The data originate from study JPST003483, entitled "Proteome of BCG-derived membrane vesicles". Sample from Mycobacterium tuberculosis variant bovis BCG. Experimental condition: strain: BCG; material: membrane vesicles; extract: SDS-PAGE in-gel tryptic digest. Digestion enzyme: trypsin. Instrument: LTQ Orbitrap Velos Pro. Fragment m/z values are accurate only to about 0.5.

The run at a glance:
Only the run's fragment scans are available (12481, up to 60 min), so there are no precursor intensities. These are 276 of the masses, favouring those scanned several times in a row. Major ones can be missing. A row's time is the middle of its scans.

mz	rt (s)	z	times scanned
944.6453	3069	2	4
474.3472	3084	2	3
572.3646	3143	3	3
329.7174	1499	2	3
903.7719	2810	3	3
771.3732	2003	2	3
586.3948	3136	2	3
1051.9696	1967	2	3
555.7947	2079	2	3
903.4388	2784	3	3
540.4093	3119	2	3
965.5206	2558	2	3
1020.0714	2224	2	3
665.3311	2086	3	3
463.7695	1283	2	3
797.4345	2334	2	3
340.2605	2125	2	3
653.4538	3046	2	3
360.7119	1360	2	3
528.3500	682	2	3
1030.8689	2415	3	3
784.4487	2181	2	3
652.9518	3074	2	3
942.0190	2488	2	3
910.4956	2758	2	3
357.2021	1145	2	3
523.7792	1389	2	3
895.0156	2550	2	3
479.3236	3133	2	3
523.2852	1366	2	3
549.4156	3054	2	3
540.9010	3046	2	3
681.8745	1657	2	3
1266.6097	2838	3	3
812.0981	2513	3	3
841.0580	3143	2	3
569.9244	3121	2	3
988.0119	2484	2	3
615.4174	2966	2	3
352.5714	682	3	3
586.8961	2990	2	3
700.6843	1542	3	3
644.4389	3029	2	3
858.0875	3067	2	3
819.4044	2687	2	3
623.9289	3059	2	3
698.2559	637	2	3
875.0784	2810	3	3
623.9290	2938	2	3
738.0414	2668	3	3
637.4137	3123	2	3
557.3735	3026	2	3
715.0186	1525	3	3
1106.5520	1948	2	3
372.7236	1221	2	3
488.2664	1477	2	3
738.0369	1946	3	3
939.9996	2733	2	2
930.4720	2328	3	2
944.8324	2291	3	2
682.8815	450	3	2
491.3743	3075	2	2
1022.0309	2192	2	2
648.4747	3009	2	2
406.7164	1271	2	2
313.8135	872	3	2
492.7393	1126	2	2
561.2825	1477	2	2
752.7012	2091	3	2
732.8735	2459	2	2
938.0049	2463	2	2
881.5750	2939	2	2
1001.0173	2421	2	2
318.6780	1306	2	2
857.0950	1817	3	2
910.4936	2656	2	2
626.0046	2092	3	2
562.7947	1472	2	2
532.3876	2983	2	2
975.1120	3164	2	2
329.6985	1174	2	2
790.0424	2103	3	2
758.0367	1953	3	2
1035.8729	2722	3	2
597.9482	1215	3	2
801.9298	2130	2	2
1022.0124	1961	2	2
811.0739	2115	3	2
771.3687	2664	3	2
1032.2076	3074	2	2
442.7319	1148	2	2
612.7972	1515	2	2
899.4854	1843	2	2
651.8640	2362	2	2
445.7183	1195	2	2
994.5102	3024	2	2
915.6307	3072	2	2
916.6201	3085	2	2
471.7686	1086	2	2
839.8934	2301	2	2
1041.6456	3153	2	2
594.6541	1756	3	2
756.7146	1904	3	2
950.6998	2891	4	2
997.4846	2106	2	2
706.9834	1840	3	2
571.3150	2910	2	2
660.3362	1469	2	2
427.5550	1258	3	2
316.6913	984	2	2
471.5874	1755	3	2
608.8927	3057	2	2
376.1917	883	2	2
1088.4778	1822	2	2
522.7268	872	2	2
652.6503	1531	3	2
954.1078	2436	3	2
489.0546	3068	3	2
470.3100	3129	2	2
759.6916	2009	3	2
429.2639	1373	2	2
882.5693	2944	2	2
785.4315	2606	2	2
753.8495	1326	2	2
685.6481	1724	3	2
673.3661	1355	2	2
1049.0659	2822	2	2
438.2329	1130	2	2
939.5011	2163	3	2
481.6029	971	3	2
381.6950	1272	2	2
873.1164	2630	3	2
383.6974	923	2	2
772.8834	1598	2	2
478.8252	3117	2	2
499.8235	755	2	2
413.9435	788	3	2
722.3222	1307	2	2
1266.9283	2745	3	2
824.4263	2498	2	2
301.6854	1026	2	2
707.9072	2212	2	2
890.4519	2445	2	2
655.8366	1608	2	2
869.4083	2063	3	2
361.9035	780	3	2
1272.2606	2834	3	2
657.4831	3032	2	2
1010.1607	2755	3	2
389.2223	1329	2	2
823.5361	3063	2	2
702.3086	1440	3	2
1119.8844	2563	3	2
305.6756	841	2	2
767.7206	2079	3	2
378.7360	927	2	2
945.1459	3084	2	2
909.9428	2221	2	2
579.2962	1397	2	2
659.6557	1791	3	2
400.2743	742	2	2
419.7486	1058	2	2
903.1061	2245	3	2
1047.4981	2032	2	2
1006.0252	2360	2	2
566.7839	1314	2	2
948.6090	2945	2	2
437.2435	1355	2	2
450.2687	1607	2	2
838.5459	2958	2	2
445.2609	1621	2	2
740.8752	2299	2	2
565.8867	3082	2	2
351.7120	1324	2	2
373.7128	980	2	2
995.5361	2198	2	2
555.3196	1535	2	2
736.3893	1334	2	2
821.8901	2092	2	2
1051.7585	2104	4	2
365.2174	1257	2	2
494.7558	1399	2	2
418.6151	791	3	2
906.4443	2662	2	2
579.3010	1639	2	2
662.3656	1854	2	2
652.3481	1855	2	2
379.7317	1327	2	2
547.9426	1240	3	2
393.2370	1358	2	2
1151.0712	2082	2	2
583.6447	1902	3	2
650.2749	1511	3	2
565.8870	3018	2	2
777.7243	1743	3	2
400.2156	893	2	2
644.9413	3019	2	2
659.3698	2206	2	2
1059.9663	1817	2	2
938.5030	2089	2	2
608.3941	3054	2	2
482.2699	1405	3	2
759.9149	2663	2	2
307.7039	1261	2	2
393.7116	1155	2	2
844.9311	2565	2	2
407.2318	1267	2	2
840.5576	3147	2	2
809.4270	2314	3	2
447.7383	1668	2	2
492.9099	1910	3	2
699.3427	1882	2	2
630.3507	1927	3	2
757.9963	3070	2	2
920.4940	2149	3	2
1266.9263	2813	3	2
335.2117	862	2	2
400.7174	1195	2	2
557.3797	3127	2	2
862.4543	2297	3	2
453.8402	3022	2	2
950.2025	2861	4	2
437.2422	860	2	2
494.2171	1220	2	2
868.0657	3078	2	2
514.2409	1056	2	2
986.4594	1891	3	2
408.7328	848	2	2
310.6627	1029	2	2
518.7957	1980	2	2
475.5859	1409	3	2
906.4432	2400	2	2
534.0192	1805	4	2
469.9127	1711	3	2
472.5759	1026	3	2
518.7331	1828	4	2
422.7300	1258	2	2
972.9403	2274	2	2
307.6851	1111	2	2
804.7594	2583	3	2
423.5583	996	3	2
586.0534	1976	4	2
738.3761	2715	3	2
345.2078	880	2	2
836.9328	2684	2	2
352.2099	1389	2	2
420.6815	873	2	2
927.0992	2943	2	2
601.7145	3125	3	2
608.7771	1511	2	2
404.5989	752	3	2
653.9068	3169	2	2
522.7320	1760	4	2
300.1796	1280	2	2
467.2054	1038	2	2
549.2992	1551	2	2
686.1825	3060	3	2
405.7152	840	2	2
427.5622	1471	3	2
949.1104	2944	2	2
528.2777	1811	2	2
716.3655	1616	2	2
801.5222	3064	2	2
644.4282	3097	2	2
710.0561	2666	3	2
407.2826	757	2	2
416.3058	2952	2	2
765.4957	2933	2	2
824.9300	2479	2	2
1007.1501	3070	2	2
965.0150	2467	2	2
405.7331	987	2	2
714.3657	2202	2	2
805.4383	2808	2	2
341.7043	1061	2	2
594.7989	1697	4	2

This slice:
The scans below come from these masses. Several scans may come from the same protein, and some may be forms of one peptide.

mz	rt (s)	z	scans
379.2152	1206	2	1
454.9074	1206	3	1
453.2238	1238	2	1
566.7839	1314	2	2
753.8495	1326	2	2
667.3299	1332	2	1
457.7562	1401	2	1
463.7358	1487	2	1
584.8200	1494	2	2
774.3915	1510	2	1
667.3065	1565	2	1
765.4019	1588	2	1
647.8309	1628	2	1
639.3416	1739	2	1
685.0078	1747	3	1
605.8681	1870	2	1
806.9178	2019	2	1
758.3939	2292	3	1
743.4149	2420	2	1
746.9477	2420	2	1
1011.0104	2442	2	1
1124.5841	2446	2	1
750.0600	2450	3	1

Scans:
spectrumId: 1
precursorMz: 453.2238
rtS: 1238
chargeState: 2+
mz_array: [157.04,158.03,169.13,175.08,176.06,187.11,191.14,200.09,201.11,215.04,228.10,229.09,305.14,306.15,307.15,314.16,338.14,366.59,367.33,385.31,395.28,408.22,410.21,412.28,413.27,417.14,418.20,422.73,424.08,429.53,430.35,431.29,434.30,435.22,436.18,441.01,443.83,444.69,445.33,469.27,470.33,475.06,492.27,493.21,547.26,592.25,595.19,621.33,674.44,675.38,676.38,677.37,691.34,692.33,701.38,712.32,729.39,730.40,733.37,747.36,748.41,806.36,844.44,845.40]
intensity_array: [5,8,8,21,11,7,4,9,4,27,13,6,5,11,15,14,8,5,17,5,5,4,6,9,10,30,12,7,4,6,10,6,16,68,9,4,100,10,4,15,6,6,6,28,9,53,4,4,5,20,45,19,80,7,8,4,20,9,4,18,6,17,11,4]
Peak annotations: y4 at 493.21, y5 at 592.25, y6 at 691.34, y7 at 806.36, b2 at 215.04, b3 at 314.16, b4 at 413.27, b4-H2O at 395.28, a2 at 187.11, precursor-H2O^2 at 443.83, y6+i at 692.33
Top hit: VDVVC(+57.02)ADK, almost certain, 99%

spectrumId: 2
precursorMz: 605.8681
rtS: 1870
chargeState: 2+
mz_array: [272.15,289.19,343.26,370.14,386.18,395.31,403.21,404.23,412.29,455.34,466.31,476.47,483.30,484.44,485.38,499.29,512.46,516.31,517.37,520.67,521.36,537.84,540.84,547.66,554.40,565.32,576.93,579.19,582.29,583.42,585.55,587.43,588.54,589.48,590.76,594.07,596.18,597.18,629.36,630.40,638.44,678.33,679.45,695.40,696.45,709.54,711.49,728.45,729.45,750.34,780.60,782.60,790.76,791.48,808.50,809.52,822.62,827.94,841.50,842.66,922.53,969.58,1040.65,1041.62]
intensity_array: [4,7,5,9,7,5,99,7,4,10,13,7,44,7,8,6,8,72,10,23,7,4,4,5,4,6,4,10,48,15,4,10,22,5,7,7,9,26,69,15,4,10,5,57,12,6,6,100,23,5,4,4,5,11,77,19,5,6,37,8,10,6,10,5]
Peak annotations: y2 at 289.19, y3 at 403.21, y4 at 516.31, y5 at 629.36, y6 at 728.45, y7 at 841.50, y8 at 969.58, y8^2 at 485.38, y9 at 1040.65, b4 at 370.14, b5 at 483.30, b6 at 582.29, b7 at 695.40, b8 at 808.50, b9 at 922.53, y2-NH3 at 272.15, y3-NH3 at 386.18, y4-NH3 at 499.29, y6-NH3 at 711.49, b5-NH3 at 466.31, b6-NH3 at 565.32, b7-NH3 at 678.33, b8-NH3 at 791.48, a6 at 554.40, precursor-H2O^2 at 597.18, y3+i at 404.23, b5+i at 484.44, y4+i at 517.37, b6+i at 583.42, y5+i at 630.40, b7-NH3+i at 679.45, b7+i at 696.45, y6+i at 729.45, b8+i at 809.52, y7+i at 842.66, y9+i at 1041.62
Top hit: AVAQIVLLNNR, almost certain, 99%

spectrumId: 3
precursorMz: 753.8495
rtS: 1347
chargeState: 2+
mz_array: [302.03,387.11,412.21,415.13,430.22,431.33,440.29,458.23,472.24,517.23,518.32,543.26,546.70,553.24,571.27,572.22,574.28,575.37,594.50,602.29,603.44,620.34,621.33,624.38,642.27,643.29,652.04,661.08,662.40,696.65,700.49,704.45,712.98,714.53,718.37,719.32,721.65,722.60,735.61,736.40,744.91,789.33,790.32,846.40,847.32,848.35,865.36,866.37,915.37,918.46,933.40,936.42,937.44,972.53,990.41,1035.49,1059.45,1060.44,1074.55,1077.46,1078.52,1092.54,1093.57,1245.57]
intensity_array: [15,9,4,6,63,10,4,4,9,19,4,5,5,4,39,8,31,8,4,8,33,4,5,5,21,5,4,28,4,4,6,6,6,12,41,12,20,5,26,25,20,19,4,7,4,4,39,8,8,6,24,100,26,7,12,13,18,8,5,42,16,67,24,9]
Peak annotations: y4 at 430.22, y5 at 517.23, y6 at 574.28, y8 at 718.37, y9 at 865.36, y10 at 936.42, y11 at 1035.49, y12 at 1092.54, y12^2 at 546.70, y13^2 at 603.44, y14^2 at 661.08, b3 at 302.03, b4 at 415.13, b5 at 472.24, b6 at 571.27, b7 at 642.27, b8 at 789.33, b9 at 846.40, b10 at 933.40, b11 at 990.41, b12 at 1077.46, b14 at 1245.57, y4-H2O at 412.21, y10-H2O at 918.46, y12-H2O at 1074.55, b6-H2O at 553.24, b7-H2O at 624.38, b10-H2O at 915.37, b11-H2O at 972.53, b12-H2O at 1059.45, a4 at 387.11, a6 at 543.26, precursor-H2O^2 at 744.91, y4+i at 431.33, b6+i at 572.22, y6+i at 575.37, y8+i at 719.32, b8+i at 790.32, y9+i at 866.37, y10+i at 937.44, b12-H2O+i at 1060.44, b12+i at 1078.52, y12+i at 1093.57
Top hit: DADIGVAM(+15.99)GSGSPASR, almost certain, 99%

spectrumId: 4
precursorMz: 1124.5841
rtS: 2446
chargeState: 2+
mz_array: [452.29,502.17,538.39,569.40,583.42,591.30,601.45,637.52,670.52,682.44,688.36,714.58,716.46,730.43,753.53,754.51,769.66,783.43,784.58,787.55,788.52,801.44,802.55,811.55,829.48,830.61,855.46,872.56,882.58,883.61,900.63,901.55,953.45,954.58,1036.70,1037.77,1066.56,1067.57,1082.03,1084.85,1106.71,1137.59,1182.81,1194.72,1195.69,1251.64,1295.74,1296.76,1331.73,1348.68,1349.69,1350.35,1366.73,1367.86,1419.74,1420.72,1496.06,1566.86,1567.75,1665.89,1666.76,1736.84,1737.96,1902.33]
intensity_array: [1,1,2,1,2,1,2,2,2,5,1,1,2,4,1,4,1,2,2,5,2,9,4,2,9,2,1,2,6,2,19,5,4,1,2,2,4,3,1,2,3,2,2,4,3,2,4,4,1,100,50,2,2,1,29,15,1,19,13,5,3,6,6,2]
Peak annotations: y5 at 591.30, y6 at 754.51, y8 at 953.45, y9 at 1066.56, y10 at 1137.59, y11 at 1194.72, y13 at 1348.68, y14 at 1419.74, y15 at 1566.86, y16 at 1665.89, y17 at 1736.84, b6 at 583.42, b7 at 682.44, b8 at 829.48, b9 at 900.63, b13 at 1182.81, b14 at 1295.74, b8-H2O at 811.55, a8 at 801.44, b8+i at 830.61, b9+i at 901.55, y8+i at 954.58, y11+i at 1195.69, y13+i at 1349.69, y14+i at 1420.72, y15+i at 1567.75, y16+i at 1666.76, y17+i at 1737.96
Top hit: LADLVAVFAPGGALAQYDETAR, almost certain, 99%

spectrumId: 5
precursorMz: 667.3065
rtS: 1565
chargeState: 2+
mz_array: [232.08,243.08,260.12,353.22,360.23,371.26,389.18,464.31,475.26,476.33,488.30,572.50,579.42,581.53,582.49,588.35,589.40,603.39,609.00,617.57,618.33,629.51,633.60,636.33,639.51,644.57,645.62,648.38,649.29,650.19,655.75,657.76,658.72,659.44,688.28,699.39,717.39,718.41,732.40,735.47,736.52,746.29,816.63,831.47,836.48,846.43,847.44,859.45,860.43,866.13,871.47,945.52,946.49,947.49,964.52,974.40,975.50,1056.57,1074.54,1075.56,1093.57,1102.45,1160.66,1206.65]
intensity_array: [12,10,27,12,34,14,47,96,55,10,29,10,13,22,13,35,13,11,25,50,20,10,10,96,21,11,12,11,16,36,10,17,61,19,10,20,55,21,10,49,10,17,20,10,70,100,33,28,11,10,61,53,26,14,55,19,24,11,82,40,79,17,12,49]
Peak annotations: y4 at 360.23, y5 at 475.26, y6 at 588.35, y7 at 717.39, y8 at 846.43, y9 at 945.52, y10 at 1074.54, b2 at 260.12, b3 at 389.18, b4 at 488.30, b6 at 746.29, b7 at 859.45, b8 at 974.40, b10 at 1102.45, y7-H2O at 699.39, y10-H2O at 1056.57, b3-H2O at 371.26, a7 at 831.47, y2 or a2 at 232.08, precursor-H2O^2 at 658.72, y5+i at 476.33, y6+i at 589.40, y7+i at 718.41, y8+i at 847.44, b7+i at 860.43, y9+i at 946.49, y10+i at 1075.56
Top hit: VC(+57.02)EVEELDGAGR, almost certain, 99%

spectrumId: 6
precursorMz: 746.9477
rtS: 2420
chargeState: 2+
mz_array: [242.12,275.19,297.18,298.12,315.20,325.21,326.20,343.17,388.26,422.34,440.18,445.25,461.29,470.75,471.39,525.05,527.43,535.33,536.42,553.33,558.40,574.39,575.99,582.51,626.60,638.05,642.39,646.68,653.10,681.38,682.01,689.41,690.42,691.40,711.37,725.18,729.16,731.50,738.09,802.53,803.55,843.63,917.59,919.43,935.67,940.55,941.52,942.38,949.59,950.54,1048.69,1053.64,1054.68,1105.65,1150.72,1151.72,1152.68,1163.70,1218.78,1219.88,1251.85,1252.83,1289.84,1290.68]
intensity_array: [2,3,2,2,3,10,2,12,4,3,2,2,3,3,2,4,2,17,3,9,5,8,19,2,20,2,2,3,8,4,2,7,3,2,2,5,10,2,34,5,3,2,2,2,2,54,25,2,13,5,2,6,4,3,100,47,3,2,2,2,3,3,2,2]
Peak annotations: y3 at 275.19, y4 at 388.26, y6 at 558.40, y9 at 940.55, y9^2 at 470.75, y10 at 1053.64, y10^2 at 527.43, y11 at 1150.72, y11^2 at 575.99, y12 at 1251.85, y12^2 at 626.60, b3 at 242.12, b4 at 343.17, b6 at 553.33, b9 at 935.67, b11 at 1105.65, b13 at 1289.84, y13-H2O^2 at 653.10, y14-H2O^2 at 681.38, b4-H2O at 325.21, b6-H2O at 535.33, b8-H2O at 731.50, a4 at 315.20, precursor-H2O^2 at 738.09, b6-H2O+i at 536.42, y9+i at 941.52, y10+i at 1054.68, y11+i at 1151.72, y12+i at 1252.83, b13+i at 1290.68
Top hit: LGATPLPVWGIIAGK, almost certain, 98%

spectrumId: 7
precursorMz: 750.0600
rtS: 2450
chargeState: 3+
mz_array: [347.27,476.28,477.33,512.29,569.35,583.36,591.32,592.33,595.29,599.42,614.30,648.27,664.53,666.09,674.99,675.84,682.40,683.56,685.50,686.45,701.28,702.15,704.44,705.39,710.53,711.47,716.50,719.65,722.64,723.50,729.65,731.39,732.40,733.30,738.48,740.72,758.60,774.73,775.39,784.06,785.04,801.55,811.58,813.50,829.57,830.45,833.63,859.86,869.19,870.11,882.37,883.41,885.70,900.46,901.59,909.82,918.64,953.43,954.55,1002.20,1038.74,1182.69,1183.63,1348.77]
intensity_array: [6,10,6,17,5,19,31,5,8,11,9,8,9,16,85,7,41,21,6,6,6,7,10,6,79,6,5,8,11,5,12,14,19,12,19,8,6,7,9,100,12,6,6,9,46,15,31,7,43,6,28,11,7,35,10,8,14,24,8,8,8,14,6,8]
The same neutral mass as scan 4, at another charge and at about the same time. Shared peaks include that scan's b6, b7, b9, b13, y5 and y8.
Peak annotations: y3 at 347.27, y4 at 476.28, y5 at 591.32, y7 at 882.37, y8 at 953.43, y10^2 at 569.35, y13^2 at 674.99, y14^2 at 710.53, y15^2 at 784.06, y16^2 at 833.63, y17^2 at 869.19, y18^2 at 918.64, b5 at 512.29, b6 at 583.36, b7 at 682.40, b9 at 900.46, b13 at 1182.69, b14^2 at 648.27, b20^2 at 1002.20, b17^2 or b8 at 829.57, y5+i at 592.33, b7+i at 683.56, y7+i at 883.41, b9+i at 901.59, y8+i at 954.55, b13+i at 1183.63
Top hit: LADLVAVFAPGGALAQYDETAR, almost certain, 99%

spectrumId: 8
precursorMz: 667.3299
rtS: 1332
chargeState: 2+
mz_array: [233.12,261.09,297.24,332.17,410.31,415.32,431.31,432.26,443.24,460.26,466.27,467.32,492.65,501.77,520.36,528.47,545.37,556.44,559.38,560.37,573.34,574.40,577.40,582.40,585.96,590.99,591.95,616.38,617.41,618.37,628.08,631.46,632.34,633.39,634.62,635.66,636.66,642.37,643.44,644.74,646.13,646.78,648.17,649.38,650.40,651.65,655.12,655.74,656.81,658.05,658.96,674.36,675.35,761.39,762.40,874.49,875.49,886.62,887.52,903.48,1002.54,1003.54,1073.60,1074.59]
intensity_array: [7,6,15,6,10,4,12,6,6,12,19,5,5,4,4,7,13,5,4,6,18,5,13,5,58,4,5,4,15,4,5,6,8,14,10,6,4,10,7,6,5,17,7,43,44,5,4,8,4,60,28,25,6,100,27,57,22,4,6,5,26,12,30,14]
Peak annotations: y3 at 431.31, y4 at 560.37, y5 at 617.41, y6 at 674.36, y7 at 761.39, y8 at 874.49, y9 at 1002.54, y9^2 at 501.77, y10 at 1073.60, y11^2 at 585.96, b2 at 261.09, b3 at 332.17, b4 at 460.26, b5 at 573.34, b9 at 903.48, b4-NH3 at 443.24, b5-NH3 at 556.44, b6-H2O at 642.37, a2 at 233.12, a5 at 545.37, a6 at 632.34, precursor-H2O^2 at 658.05, b5+i at 574.40, y5+i at 618.37, y6+i at 675.35, y7+i at 762.40, y8+i at 875.49, y9+i at 1003.54, y10+i at 1074.59
Top hit: YPAQLSGGEQQR, almost certain, 99%

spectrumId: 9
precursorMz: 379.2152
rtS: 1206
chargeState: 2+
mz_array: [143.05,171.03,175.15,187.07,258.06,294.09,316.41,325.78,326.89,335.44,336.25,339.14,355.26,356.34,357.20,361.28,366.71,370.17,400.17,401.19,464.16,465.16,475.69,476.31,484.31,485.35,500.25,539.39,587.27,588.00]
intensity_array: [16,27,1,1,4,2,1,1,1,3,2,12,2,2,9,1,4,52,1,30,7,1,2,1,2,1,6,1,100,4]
Peak annotations: y3 at 401.19, y4 at 500.25, y5 at 587.27, y5^2 at 294.09, b2 at 171.03, b3 at 258.06, b4 at 357.20, b4-H2O at 339.14, a2 at 143.05, precursor-H2O^2 at 370.17
Top hit: AVSVPER, more likely than not, 75%

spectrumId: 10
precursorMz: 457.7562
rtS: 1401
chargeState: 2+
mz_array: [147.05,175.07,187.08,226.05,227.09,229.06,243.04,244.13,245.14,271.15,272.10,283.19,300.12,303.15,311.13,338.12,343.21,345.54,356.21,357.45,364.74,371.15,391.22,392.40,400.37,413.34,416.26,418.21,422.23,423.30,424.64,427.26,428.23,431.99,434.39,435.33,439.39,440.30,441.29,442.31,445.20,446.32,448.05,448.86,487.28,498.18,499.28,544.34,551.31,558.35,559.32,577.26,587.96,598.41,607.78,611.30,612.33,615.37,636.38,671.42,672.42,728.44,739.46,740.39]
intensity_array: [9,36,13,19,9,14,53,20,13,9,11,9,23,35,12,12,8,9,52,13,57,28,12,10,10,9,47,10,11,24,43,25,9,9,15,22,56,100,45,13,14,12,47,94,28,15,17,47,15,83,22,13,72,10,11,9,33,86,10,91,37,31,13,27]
Peak annotations: y1 at 175.07, y2 at 303.15, y3 at 416.26, y4 at 544.34, y5 at 615.37, y6 at 728.44, y6^2 at 364.74, b2 at 187.08, b3 at 300.12, b4 at 371.15, b5 at 499.28, b6 at 612.33, b7 at 740.39, a3 at 272.10, precursor-H2O^2 at 448.86
Top hit: GEIAQLQR, almost certain, 99%

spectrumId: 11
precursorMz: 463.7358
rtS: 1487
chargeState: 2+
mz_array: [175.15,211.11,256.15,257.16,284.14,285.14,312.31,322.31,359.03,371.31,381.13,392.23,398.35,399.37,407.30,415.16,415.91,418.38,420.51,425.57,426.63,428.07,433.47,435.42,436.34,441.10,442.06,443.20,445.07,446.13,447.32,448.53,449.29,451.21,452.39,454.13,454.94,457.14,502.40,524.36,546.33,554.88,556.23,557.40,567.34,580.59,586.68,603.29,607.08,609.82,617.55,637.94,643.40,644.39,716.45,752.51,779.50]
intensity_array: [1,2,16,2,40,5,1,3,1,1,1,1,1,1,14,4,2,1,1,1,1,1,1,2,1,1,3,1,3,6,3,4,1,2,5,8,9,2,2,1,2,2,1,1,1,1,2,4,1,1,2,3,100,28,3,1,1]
Peak annotations: y5 at 643.40, y5^2 at 322.31, y6^2 at 415.16, b2 at 284.14, a2 at 256.15, precursor-H2O^2 at 454.94, y5+i at 644.39
Top hit: PWPYAHR, highly likely, 90%

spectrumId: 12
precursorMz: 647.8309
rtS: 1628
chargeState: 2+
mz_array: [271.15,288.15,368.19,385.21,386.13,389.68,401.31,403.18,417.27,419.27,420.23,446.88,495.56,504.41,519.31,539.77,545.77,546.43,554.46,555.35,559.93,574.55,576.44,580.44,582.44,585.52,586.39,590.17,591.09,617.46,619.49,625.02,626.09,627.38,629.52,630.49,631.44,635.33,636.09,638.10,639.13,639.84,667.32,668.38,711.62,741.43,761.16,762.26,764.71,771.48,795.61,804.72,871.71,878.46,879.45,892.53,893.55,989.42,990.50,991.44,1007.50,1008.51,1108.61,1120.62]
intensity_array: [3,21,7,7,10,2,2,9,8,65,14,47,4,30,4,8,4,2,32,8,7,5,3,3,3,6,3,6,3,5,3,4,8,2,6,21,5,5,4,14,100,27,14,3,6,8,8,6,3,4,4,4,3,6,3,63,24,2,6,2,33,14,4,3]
Peak annotations: y3 at 417.27, y4 at 554.46, y5 at 667.32, y6 at 795.61, y7 at 892.53, y7^2 at 446.88, y9 at 1108.61, b3 at 403.18, b6 at 741.43, b7 at 878.46, b9 at 1120.62, b3-H2O at 385.21, b3-NH3 at 386.13, b8-H2O at 989.42, b2 or y2 at 288.15, y8^2 or b8^2 at 504.41, y8 or b8 at 1007.50, precursor-H2O^2 at 639.13, y4+i at 555.35, y5+i at 668.38, b7+i at 879.45, y7+i at 893.55
Top hit: WTDPQLHELR, almost certain, 99%

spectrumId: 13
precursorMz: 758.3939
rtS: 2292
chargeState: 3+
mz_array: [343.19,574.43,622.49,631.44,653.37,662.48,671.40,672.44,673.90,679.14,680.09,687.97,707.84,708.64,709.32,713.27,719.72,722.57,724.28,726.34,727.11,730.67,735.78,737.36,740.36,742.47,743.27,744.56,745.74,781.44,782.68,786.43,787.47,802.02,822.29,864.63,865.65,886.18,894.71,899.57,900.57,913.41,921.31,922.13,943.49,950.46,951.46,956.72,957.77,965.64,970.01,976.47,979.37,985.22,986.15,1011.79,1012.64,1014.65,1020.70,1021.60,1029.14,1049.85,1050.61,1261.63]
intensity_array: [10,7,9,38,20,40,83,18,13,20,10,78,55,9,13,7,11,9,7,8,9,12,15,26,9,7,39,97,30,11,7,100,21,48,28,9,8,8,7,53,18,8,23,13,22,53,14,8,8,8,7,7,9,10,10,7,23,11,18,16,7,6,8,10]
Peak annotations: y6 at 574.43, y7 at 671.40, y8 at 786.43, y9 at 899.57, y10 at 1012.64, y13^2 at 662.48, y15^2 at 726.34, b6 at 709.32, b7 at 822.29, b9 at 950.46, b12 at 1261.63, b12^2 at 631.44, b13^2 at 687.97, b14^2 at 744.56, b15^2 at 802.02, b17^2 at 886.18, b19^2 at 979.37, b20^2 at 1014.65, b12-H2O^2 at 622.49, b19-H2O^2 at 970.01, y7-H2O or y13-H2O^2 at 653.37, y7+i at 672.44, y8+i at 787.47, y9+i at 900.57, b9+i at 951.46
Top hit: DHGNWVIGAPDVLLDPASVAAR, almost certain, 99%

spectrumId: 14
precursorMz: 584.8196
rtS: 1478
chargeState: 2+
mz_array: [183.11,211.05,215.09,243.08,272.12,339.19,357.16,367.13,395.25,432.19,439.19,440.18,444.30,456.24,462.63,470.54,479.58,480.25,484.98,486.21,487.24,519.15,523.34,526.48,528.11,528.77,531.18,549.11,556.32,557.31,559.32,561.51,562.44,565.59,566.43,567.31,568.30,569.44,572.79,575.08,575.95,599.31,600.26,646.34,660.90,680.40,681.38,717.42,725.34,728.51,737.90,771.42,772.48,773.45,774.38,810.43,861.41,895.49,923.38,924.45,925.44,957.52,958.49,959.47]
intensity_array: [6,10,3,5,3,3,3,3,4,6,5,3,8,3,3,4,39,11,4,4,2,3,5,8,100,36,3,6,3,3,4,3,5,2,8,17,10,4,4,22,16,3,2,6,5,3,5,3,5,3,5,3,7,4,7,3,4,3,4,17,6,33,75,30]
Peak annotations: y4 at 444.30, y5 at 559.32, y6 at 646.34, y7 at 717.42, y8 at 774.38, y9 at 861.41, y10 at 958.49, y10^2 at 479.58, y11^2 at 528.11, b2 at 211.05, b4 at 395.25, b6 at 523.34, b8 at 725.34, b10 at 895.49, a2 at 183.11, a4 at 367.13, y10+i at 959.47
Top hit: LPPSGASN(+0.98)GLVR, almost certain, 99%

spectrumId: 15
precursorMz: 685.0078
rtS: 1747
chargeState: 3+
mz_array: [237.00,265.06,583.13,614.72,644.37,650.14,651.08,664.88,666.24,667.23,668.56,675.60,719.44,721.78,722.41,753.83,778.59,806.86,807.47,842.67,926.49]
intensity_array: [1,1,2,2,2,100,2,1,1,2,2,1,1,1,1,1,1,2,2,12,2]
Peak annotations: b15^2 at 807.47, y12^2 or b12^2 at 650.14, y16^2 or b16^2 at 842.67
Top hit: RLVEEAGGDWNATTIAHGR, about even, 50%

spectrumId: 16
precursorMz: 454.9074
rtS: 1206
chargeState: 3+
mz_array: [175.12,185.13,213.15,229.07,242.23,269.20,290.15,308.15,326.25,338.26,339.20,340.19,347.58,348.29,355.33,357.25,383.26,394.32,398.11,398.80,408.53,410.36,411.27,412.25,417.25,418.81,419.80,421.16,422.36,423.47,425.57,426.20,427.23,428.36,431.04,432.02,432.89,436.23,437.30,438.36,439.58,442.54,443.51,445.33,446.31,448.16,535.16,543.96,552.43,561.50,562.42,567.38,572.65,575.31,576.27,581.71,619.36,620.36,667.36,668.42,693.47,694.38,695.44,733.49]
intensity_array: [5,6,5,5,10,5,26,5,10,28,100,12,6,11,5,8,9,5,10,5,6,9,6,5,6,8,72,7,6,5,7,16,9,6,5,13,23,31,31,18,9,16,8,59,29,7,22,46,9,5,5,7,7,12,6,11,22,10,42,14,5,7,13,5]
Peak annotations: nothing assigned
Top hit: no reliable match

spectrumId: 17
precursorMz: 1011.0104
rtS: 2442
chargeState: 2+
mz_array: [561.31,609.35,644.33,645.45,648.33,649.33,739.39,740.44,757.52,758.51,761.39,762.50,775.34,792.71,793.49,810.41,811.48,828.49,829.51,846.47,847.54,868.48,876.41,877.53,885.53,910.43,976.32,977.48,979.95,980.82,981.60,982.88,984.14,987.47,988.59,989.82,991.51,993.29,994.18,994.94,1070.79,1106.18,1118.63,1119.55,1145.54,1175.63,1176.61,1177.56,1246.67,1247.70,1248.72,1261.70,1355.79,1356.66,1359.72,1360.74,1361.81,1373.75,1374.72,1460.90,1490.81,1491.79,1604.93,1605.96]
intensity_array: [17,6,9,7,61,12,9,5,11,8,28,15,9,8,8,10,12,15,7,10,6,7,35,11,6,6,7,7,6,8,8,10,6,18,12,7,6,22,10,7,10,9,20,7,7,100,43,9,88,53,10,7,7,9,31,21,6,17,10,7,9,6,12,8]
Peak annotations: y5 at 561.31, y6 at 648.33, y7 at 761.39, y8 at 876.41, y10 at 1118.63, y11 at 1175.63, y12 at 1246.67, y13 at 1359.72, y14 at 1490.81, y15 at 1604.93, b7 at 775.34, b8 at 846.47, b11 at 1145.54, b13 at 1373.75, b14 at 1460.90, y9-H2O at 987.47, b6-H2O at 644.33, b7-H2O at 757.52, b8-H2O at 828.49, b9-H2O at 885.53, b13-H2O at 1355.79, b13-NH3 at 1356.66, y6+i at 649.33, y7+i at 762.50, b8+i at 847.54, y8+i at 877.53, y9-H2O+i at 988.59, y10+i at 1119.55, y11+i at 1176.61, y12+i at 1247.70, y13+i at 1360.74, b13+i at 1374.72, y14+i at 1491.79, y15+i at 1605.96
Top hit: TTTLNMIAGLEDISSGELR, almost certain, 99%

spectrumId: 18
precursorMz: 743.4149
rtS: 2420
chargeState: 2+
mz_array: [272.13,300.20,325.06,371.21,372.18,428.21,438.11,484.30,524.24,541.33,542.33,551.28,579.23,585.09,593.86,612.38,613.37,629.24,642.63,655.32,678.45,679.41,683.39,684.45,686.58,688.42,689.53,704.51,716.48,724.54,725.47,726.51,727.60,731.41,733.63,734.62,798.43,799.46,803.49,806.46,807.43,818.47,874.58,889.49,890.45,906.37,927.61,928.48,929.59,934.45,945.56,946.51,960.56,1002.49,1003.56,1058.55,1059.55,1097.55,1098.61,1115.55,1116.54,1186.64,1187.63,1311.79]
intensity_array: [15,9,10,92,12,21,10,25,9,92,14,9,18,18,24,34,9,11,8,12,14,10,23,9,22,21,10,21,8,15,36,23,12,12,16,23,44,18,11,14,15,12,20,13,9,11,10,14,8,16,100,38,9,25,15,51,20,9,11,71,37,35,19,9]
Peak annotations: y3 at 371.21, y4 at 484.30, y6 at 612.38, y7 at 683.39, y8 at 798.43, y9 at 945.56, y10 at 1058.55, y11 at 1186.64, y11^2 at 593.86, b2 at 300.20, b3 at 428.21, b5 at 688.42, b6 at 803.49, b7 at 874.58, b9 at 1002.49, b10 at 1115.55, b12 at 1311.79, b4-NH3 at 524.24, b10-H2O at 1097.55, b10-NH3 at 1098.61, a2 at 272.13, y5 or b4 at 541.33, b8-NH3 or y9-NH3 at 928.48, precursor-H2O^2 at 734.62, y3+i at 372.18, y6+i at 613.37, y7+i at 684.45, b5+i at 689.53, y8+i at 799.46, y9+i at 946.51, b9+i at 1003.56, y10+i at 1059.55, b10+i at 1116.54, y11+i at 1187.63
Top hit: WLQLFDAAGLPVR, almost certain, 99%

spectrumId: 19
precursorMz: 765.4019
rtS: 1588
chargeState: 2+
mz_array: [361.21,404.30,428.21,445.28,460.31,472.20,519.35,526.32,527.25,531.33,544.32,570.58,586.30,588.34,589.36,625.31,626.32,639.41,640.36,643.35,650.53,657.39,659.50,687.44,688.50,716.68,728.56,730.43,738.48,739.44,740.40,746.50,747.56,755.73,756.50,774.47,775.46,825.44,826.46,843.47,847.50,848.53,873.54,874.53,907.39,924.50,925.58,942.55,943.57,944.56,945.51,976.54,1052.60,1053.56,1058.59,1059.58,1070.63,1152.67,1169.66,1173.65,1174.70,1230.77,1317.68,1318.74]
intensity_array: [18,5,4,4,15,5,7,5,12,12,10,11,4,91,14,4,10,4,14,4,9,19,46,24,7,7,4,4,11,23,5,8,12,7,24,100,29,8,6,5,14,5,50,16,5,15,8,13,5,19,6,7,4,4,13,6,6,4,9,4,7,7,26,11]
Peak annotations: y3 at 361.21, y4 at 460.31, y5 at 531.33, y6 at 588.34, y7 at 687.44, y8 at 774.47, y9 at 873.54, y10 at 944.56, y11 at 1058.59, y12 at 1173.65, y13 at 1230.77, y14 at 1317.68, y14^2 at 659.50, b5 at 472.20, b6 at 586.30, b7 at 657.39, b9 at 843.47, b10 at 942.55, b12 at 1070.63, b13 at 1169.66, y14-H2O^2 at 650.53, b7-H2O at 639.41, b7-NH3 at 640.36, b8-H2O at 738.48, b8-NH3 at 739.44, b9-H2O at 825.44, b10-H2O at 924.50, b12-H2O at 1052.60, b12-NH3 at 1053.56, b13-NH3 at 1152.67, y6+i at 589.36, y7+i at 688.50, b8-NH3+i at 740.40, y8+i at 775.46, y9+i at 874.53, b10+i at 943.57, y10+i at 945.51, y11+i at 1059.58, y14+i at 1318.74
Top hit: VISGDNAVSVGAVADR, almost certain, 99%

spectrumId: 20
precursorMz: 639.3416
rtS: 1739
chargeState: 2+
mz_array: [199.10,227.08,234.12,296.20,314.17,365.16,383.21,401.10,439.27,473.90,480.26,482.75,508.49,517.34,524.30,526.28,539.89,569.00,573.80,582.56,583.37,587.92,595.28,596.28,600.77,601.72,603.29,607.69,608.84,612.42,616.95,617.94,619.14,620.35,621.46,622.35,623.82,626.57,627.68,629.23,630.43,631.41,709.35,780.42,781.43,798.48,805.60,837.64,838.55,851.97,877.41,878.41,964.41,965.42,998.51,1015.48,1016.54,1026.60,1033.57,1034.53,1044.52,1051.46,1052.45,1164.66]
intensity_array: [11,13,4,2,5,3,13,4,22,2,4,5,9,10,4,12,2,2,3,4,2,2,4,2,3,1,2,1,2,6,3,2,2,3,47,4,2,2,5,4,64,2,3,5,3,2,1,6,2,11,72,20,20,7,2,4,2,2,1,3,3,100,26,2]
Peak annotations: y2 at 234.12, y5 at 595.28, y6 at 709.35, y8 at 877.41, y8^2 at 439.27, y9 at 964.41, y9^2 at 482.75, y10 at 1051.46, y10^2 at 526.28, b2 at 227.08, b3 at 314.17, b4 at 401.10, b10 at 1044.52, y10-NH3 at 1034.53, y10-H2O^2 at 517.34, b3-H2O at 296.20, b4-H2O at 383.21, b10-H2O at 1026.60, a2 at 199.10, precursor-H2O^2 at 630.43, y5+i at 596.28, y8+i at 878.41, y9+i at 965.42, y10+i at 1052.45
Top hit: LLSSPANDFVSK, almost certain, 99%

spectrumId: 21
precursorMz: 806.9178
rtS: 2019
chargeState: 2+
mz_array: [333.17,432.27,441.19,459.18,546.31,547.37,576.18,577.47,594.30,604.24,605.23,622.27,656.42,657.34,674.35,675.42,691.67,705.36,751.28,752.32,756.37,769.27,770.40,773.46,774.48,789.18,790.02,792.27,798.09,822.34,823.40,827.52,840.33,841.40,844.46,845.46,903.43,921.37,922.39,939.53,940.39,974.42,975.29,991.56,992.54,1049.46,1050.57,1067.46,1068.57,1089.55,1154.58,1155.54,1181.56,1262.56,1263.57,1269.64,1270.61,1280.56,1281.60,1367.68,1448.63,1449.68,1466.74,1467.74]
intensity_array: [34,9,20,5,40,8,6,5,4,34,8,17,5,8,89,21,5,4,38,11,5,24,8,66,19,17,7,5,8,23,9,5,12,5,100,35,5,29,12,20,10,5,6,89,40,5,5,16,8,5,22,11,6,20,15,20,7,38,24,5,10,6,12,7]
Peak annotations: y3 at 333.17, y4 at 432.27, y5 at 546.31, y6 at 674.35, y7 at 773.46, y8 at 844.46, y9 at 991.56, y10 at 1154.58, y11 at 1269.64, b4 at 459.18, b5 at 622.27, b6 at 769.27, b7 at 840.33, b8 at 939.53, b9 at 1067.46, b10 at 1181.56, b11 at 1280.56, b12 at 1367.68, y6-H2O at 656.42, y6-NH3 at 657.34, y7-NH3 at 756.37, y8-NH3 at 827.52, y9-NH3 at 974.42, b4-H2O at 441.19, b5-H2O at 604.24, b6-H2O at 751.28, b7-H2O at 822.34, b8-H2O at 921.37, b9-H2O at 1049.46, b11-H2O at 1262.56, b13-H2O at 1448.63, a5 at 594.30, b13 or y13-NH3 at 1466.74, precursor-H2O^2 at 798.09, y5+i at 547.37, y6+i at 675.42, b6-H2O+i at 752.32, b6+i at 770.40, y7+i at 774.48, b7-H2O+i at 823.40, b7+i at 841.40, y8+i at 845.46, b8-H2O+i at 922.39, b8+i at 940.39, y9+i at 992.54, b9+i at 1068.57, y10+i at 1155.54, y11+i at 1270.61, b11+i at 1281.60
Top hit: ETLDYFAVQNVSVK, almost certain, 99%

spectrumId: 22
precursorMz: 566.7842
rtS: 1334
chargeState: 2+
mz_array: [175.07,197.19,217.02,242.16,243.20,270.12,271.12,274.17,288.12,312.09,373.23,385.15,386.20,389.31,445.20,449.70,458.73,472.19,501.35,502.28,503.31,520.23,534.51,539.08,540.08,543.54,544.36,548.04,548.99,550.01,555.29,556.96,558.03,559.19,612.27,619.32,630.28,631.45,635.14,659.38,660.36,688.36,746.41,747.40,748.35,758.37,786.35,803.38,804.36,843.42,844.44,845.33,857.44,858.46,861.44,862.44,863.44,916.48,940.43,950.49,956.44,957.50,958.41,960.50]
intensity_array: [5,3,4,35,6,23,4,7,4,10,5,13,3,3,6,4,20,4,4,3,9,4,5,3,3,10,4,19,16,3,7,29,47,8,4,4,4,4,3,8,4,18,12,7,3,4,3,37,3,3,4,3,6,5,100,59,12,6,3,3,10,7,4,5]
Peak annotations: y1 at 175.07, y2 at 288.12, y3 at 389.31, y4 at 503.31, y6 at 688.36, y7 at 803.38, y8 at 916.48, y8^2 at 458.73, b2 at 217.02, b4 at 445.20, b6 at 630.28, y2-H2O at 270.12, y7-NH3 at 786.35, b3-H2O at 312.09, b6-H2O at 612.27, b9-H2O at 940.43, precursor-H2O^2 at 558.03, y7+i at 804.36
Top hit: DTIN(+0.98)GQNTIR, almost certain, 99%

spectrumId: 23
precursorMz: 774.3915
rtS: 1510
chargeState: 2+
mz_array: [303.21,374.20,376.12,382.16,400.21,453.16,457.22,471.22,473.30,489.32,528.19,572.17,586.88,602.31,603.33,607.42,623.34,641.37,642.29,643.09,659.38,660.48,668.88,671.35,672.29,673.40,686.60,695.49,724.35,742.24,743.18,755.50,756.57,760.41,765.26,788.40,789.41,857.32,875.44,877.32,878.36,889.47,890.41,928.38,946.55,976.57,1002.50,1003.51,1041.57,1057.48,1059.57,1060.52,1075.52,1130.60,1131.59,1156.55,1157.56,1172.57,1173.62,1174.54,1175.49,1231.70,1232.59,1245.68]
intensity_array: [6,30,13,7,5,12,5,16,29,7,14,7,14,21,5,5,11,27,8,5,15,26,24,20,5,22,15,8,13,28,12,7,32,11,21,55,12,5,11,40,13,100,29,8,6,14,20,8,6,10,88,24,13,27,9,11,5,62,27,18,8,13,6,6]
Peak annotations: y2 at 303.21, y3 at 374.20, y4 at 473.30, y5 at 602.31, y6 at 673.40, y7 at 788.40, y8 at 889.47, y9 at 1002.50, y10 at 1059.57, y11 at 1130.60, y12 at 1231.70, y14^2 at 695.49, b6 at 489.32, b8 at 659.38, b9 at 760.41, b10 at 875.44, b11 at 946.55, b12 at 1075.52, b14 at 1245.68, y10-H2O at 1041.57, y12-H2O^2 at 607.42, b5-H2O at 400.21, b6-H2O at 471.22, b7-H2O at 528.19, b8-H2O at 641.37, b10-H2O at 857.32, b11-H2O at 928.38, b12-H2O at 1057.48, b13-H2O at 1156.55, precursor-H2O^2 at 765.26, y5+i at 603.33, b8-H2O+i at 642.29, y7+i at 789.41, y8+i at 890.41, y9+i at 1003.51, y10+i at 1060.52, y11+i at 1131.59, y12+i at 1232.59
Top hit: SASATAGLTDAEVAQR, almost certain, 99%

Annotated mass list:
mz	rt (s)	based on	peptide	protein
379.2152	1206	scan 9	AVSVPER (uncertain)	betC, if the peptide is right
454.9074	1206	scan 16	unlabelled	-
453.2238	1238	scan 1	VDVVC(+57.02)ADK	ctpE
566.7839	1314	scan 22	DTIN(+0.98)GQNTIR	lprG
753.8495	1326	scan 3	DADIGVAM(+15.99)GSGSPASR	ctpE
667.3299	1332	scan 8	YPAQLSGGEQQR	proV
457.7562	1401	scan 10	GEIAQLQR	sugC
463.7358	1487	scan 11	PWPYAHR	betC
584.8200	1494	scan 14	LPPSGASN(+0.98)GLVR	betC
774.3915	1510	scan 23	SASATAGLTDAEVAQR	ctpE
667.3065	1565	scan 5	VC(+57.02)EVEELDGAGR	ctpE
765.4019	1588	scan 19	VISGDNAVSVGAVADR	ctpE
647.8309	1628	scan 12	WTDPQLHELR	betC
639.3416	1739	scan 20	LLSSPANDFVSK	proV
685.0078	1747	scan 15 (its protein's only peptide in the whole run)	RLVEEAGGDWNATTIAHGR (uncertain)	Membrane protein (A0A655HVH9), if the peptide is right (rests on one peptide)
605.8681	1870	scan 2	AVAQIVLLNNR	ctpE
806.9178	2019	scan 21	ETLDYFAVQNVSVK	ctpE
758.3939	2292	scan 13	DHGNWVIGAPDVLLDPASVAAR	ctpE
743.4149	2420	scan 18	WLQLFDAAGLPVR	proV
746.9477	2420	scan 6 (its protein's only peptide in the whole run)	LGATPLPVWGIIAGK	ABC transporter permease (A0A045HKC7) (rests on one peptide)
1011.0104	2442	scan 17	TTTLNMIAGLEDISSGELR	sugC
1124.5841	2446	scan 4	LADLVAVFAPGGALAQYDETAR	proV
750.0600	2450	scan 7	LADLVAVFAPGGALAQYDETAR	proV

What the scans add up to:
- Scans 1, 2, 3, 5, 13, 19, 21 and 23: 8 peptides of Calcium-transporting ATPase CtpE (ctpE, P9WPT1). These scans cover residues 4-19, 295-302, 313-324, 380-401, 450-479 and 546-572 of its 797 residues.
- Scans 4, 7, 8, 18 and 20: 4 peptides of ABC-type quaternary amine transporter (proV, O69724). These scans cover residues 132-143, 202-235 and 245-257 of its 376 residues.
- Scans 10 and 17: 2 peptides of Trehalose import ATP-binding protein SugC (sugC, P9WQI3). These scans cover residues 44-62 and 175-182 of its 393 residues.
- Scans 11, 12 and 14: 3 peptides of Choline-sulfatase (betC, A0A0E7ZCA2). These scans cover residues 547-556 and 577-595 of its 603 residues. Scan 9 may belong here too.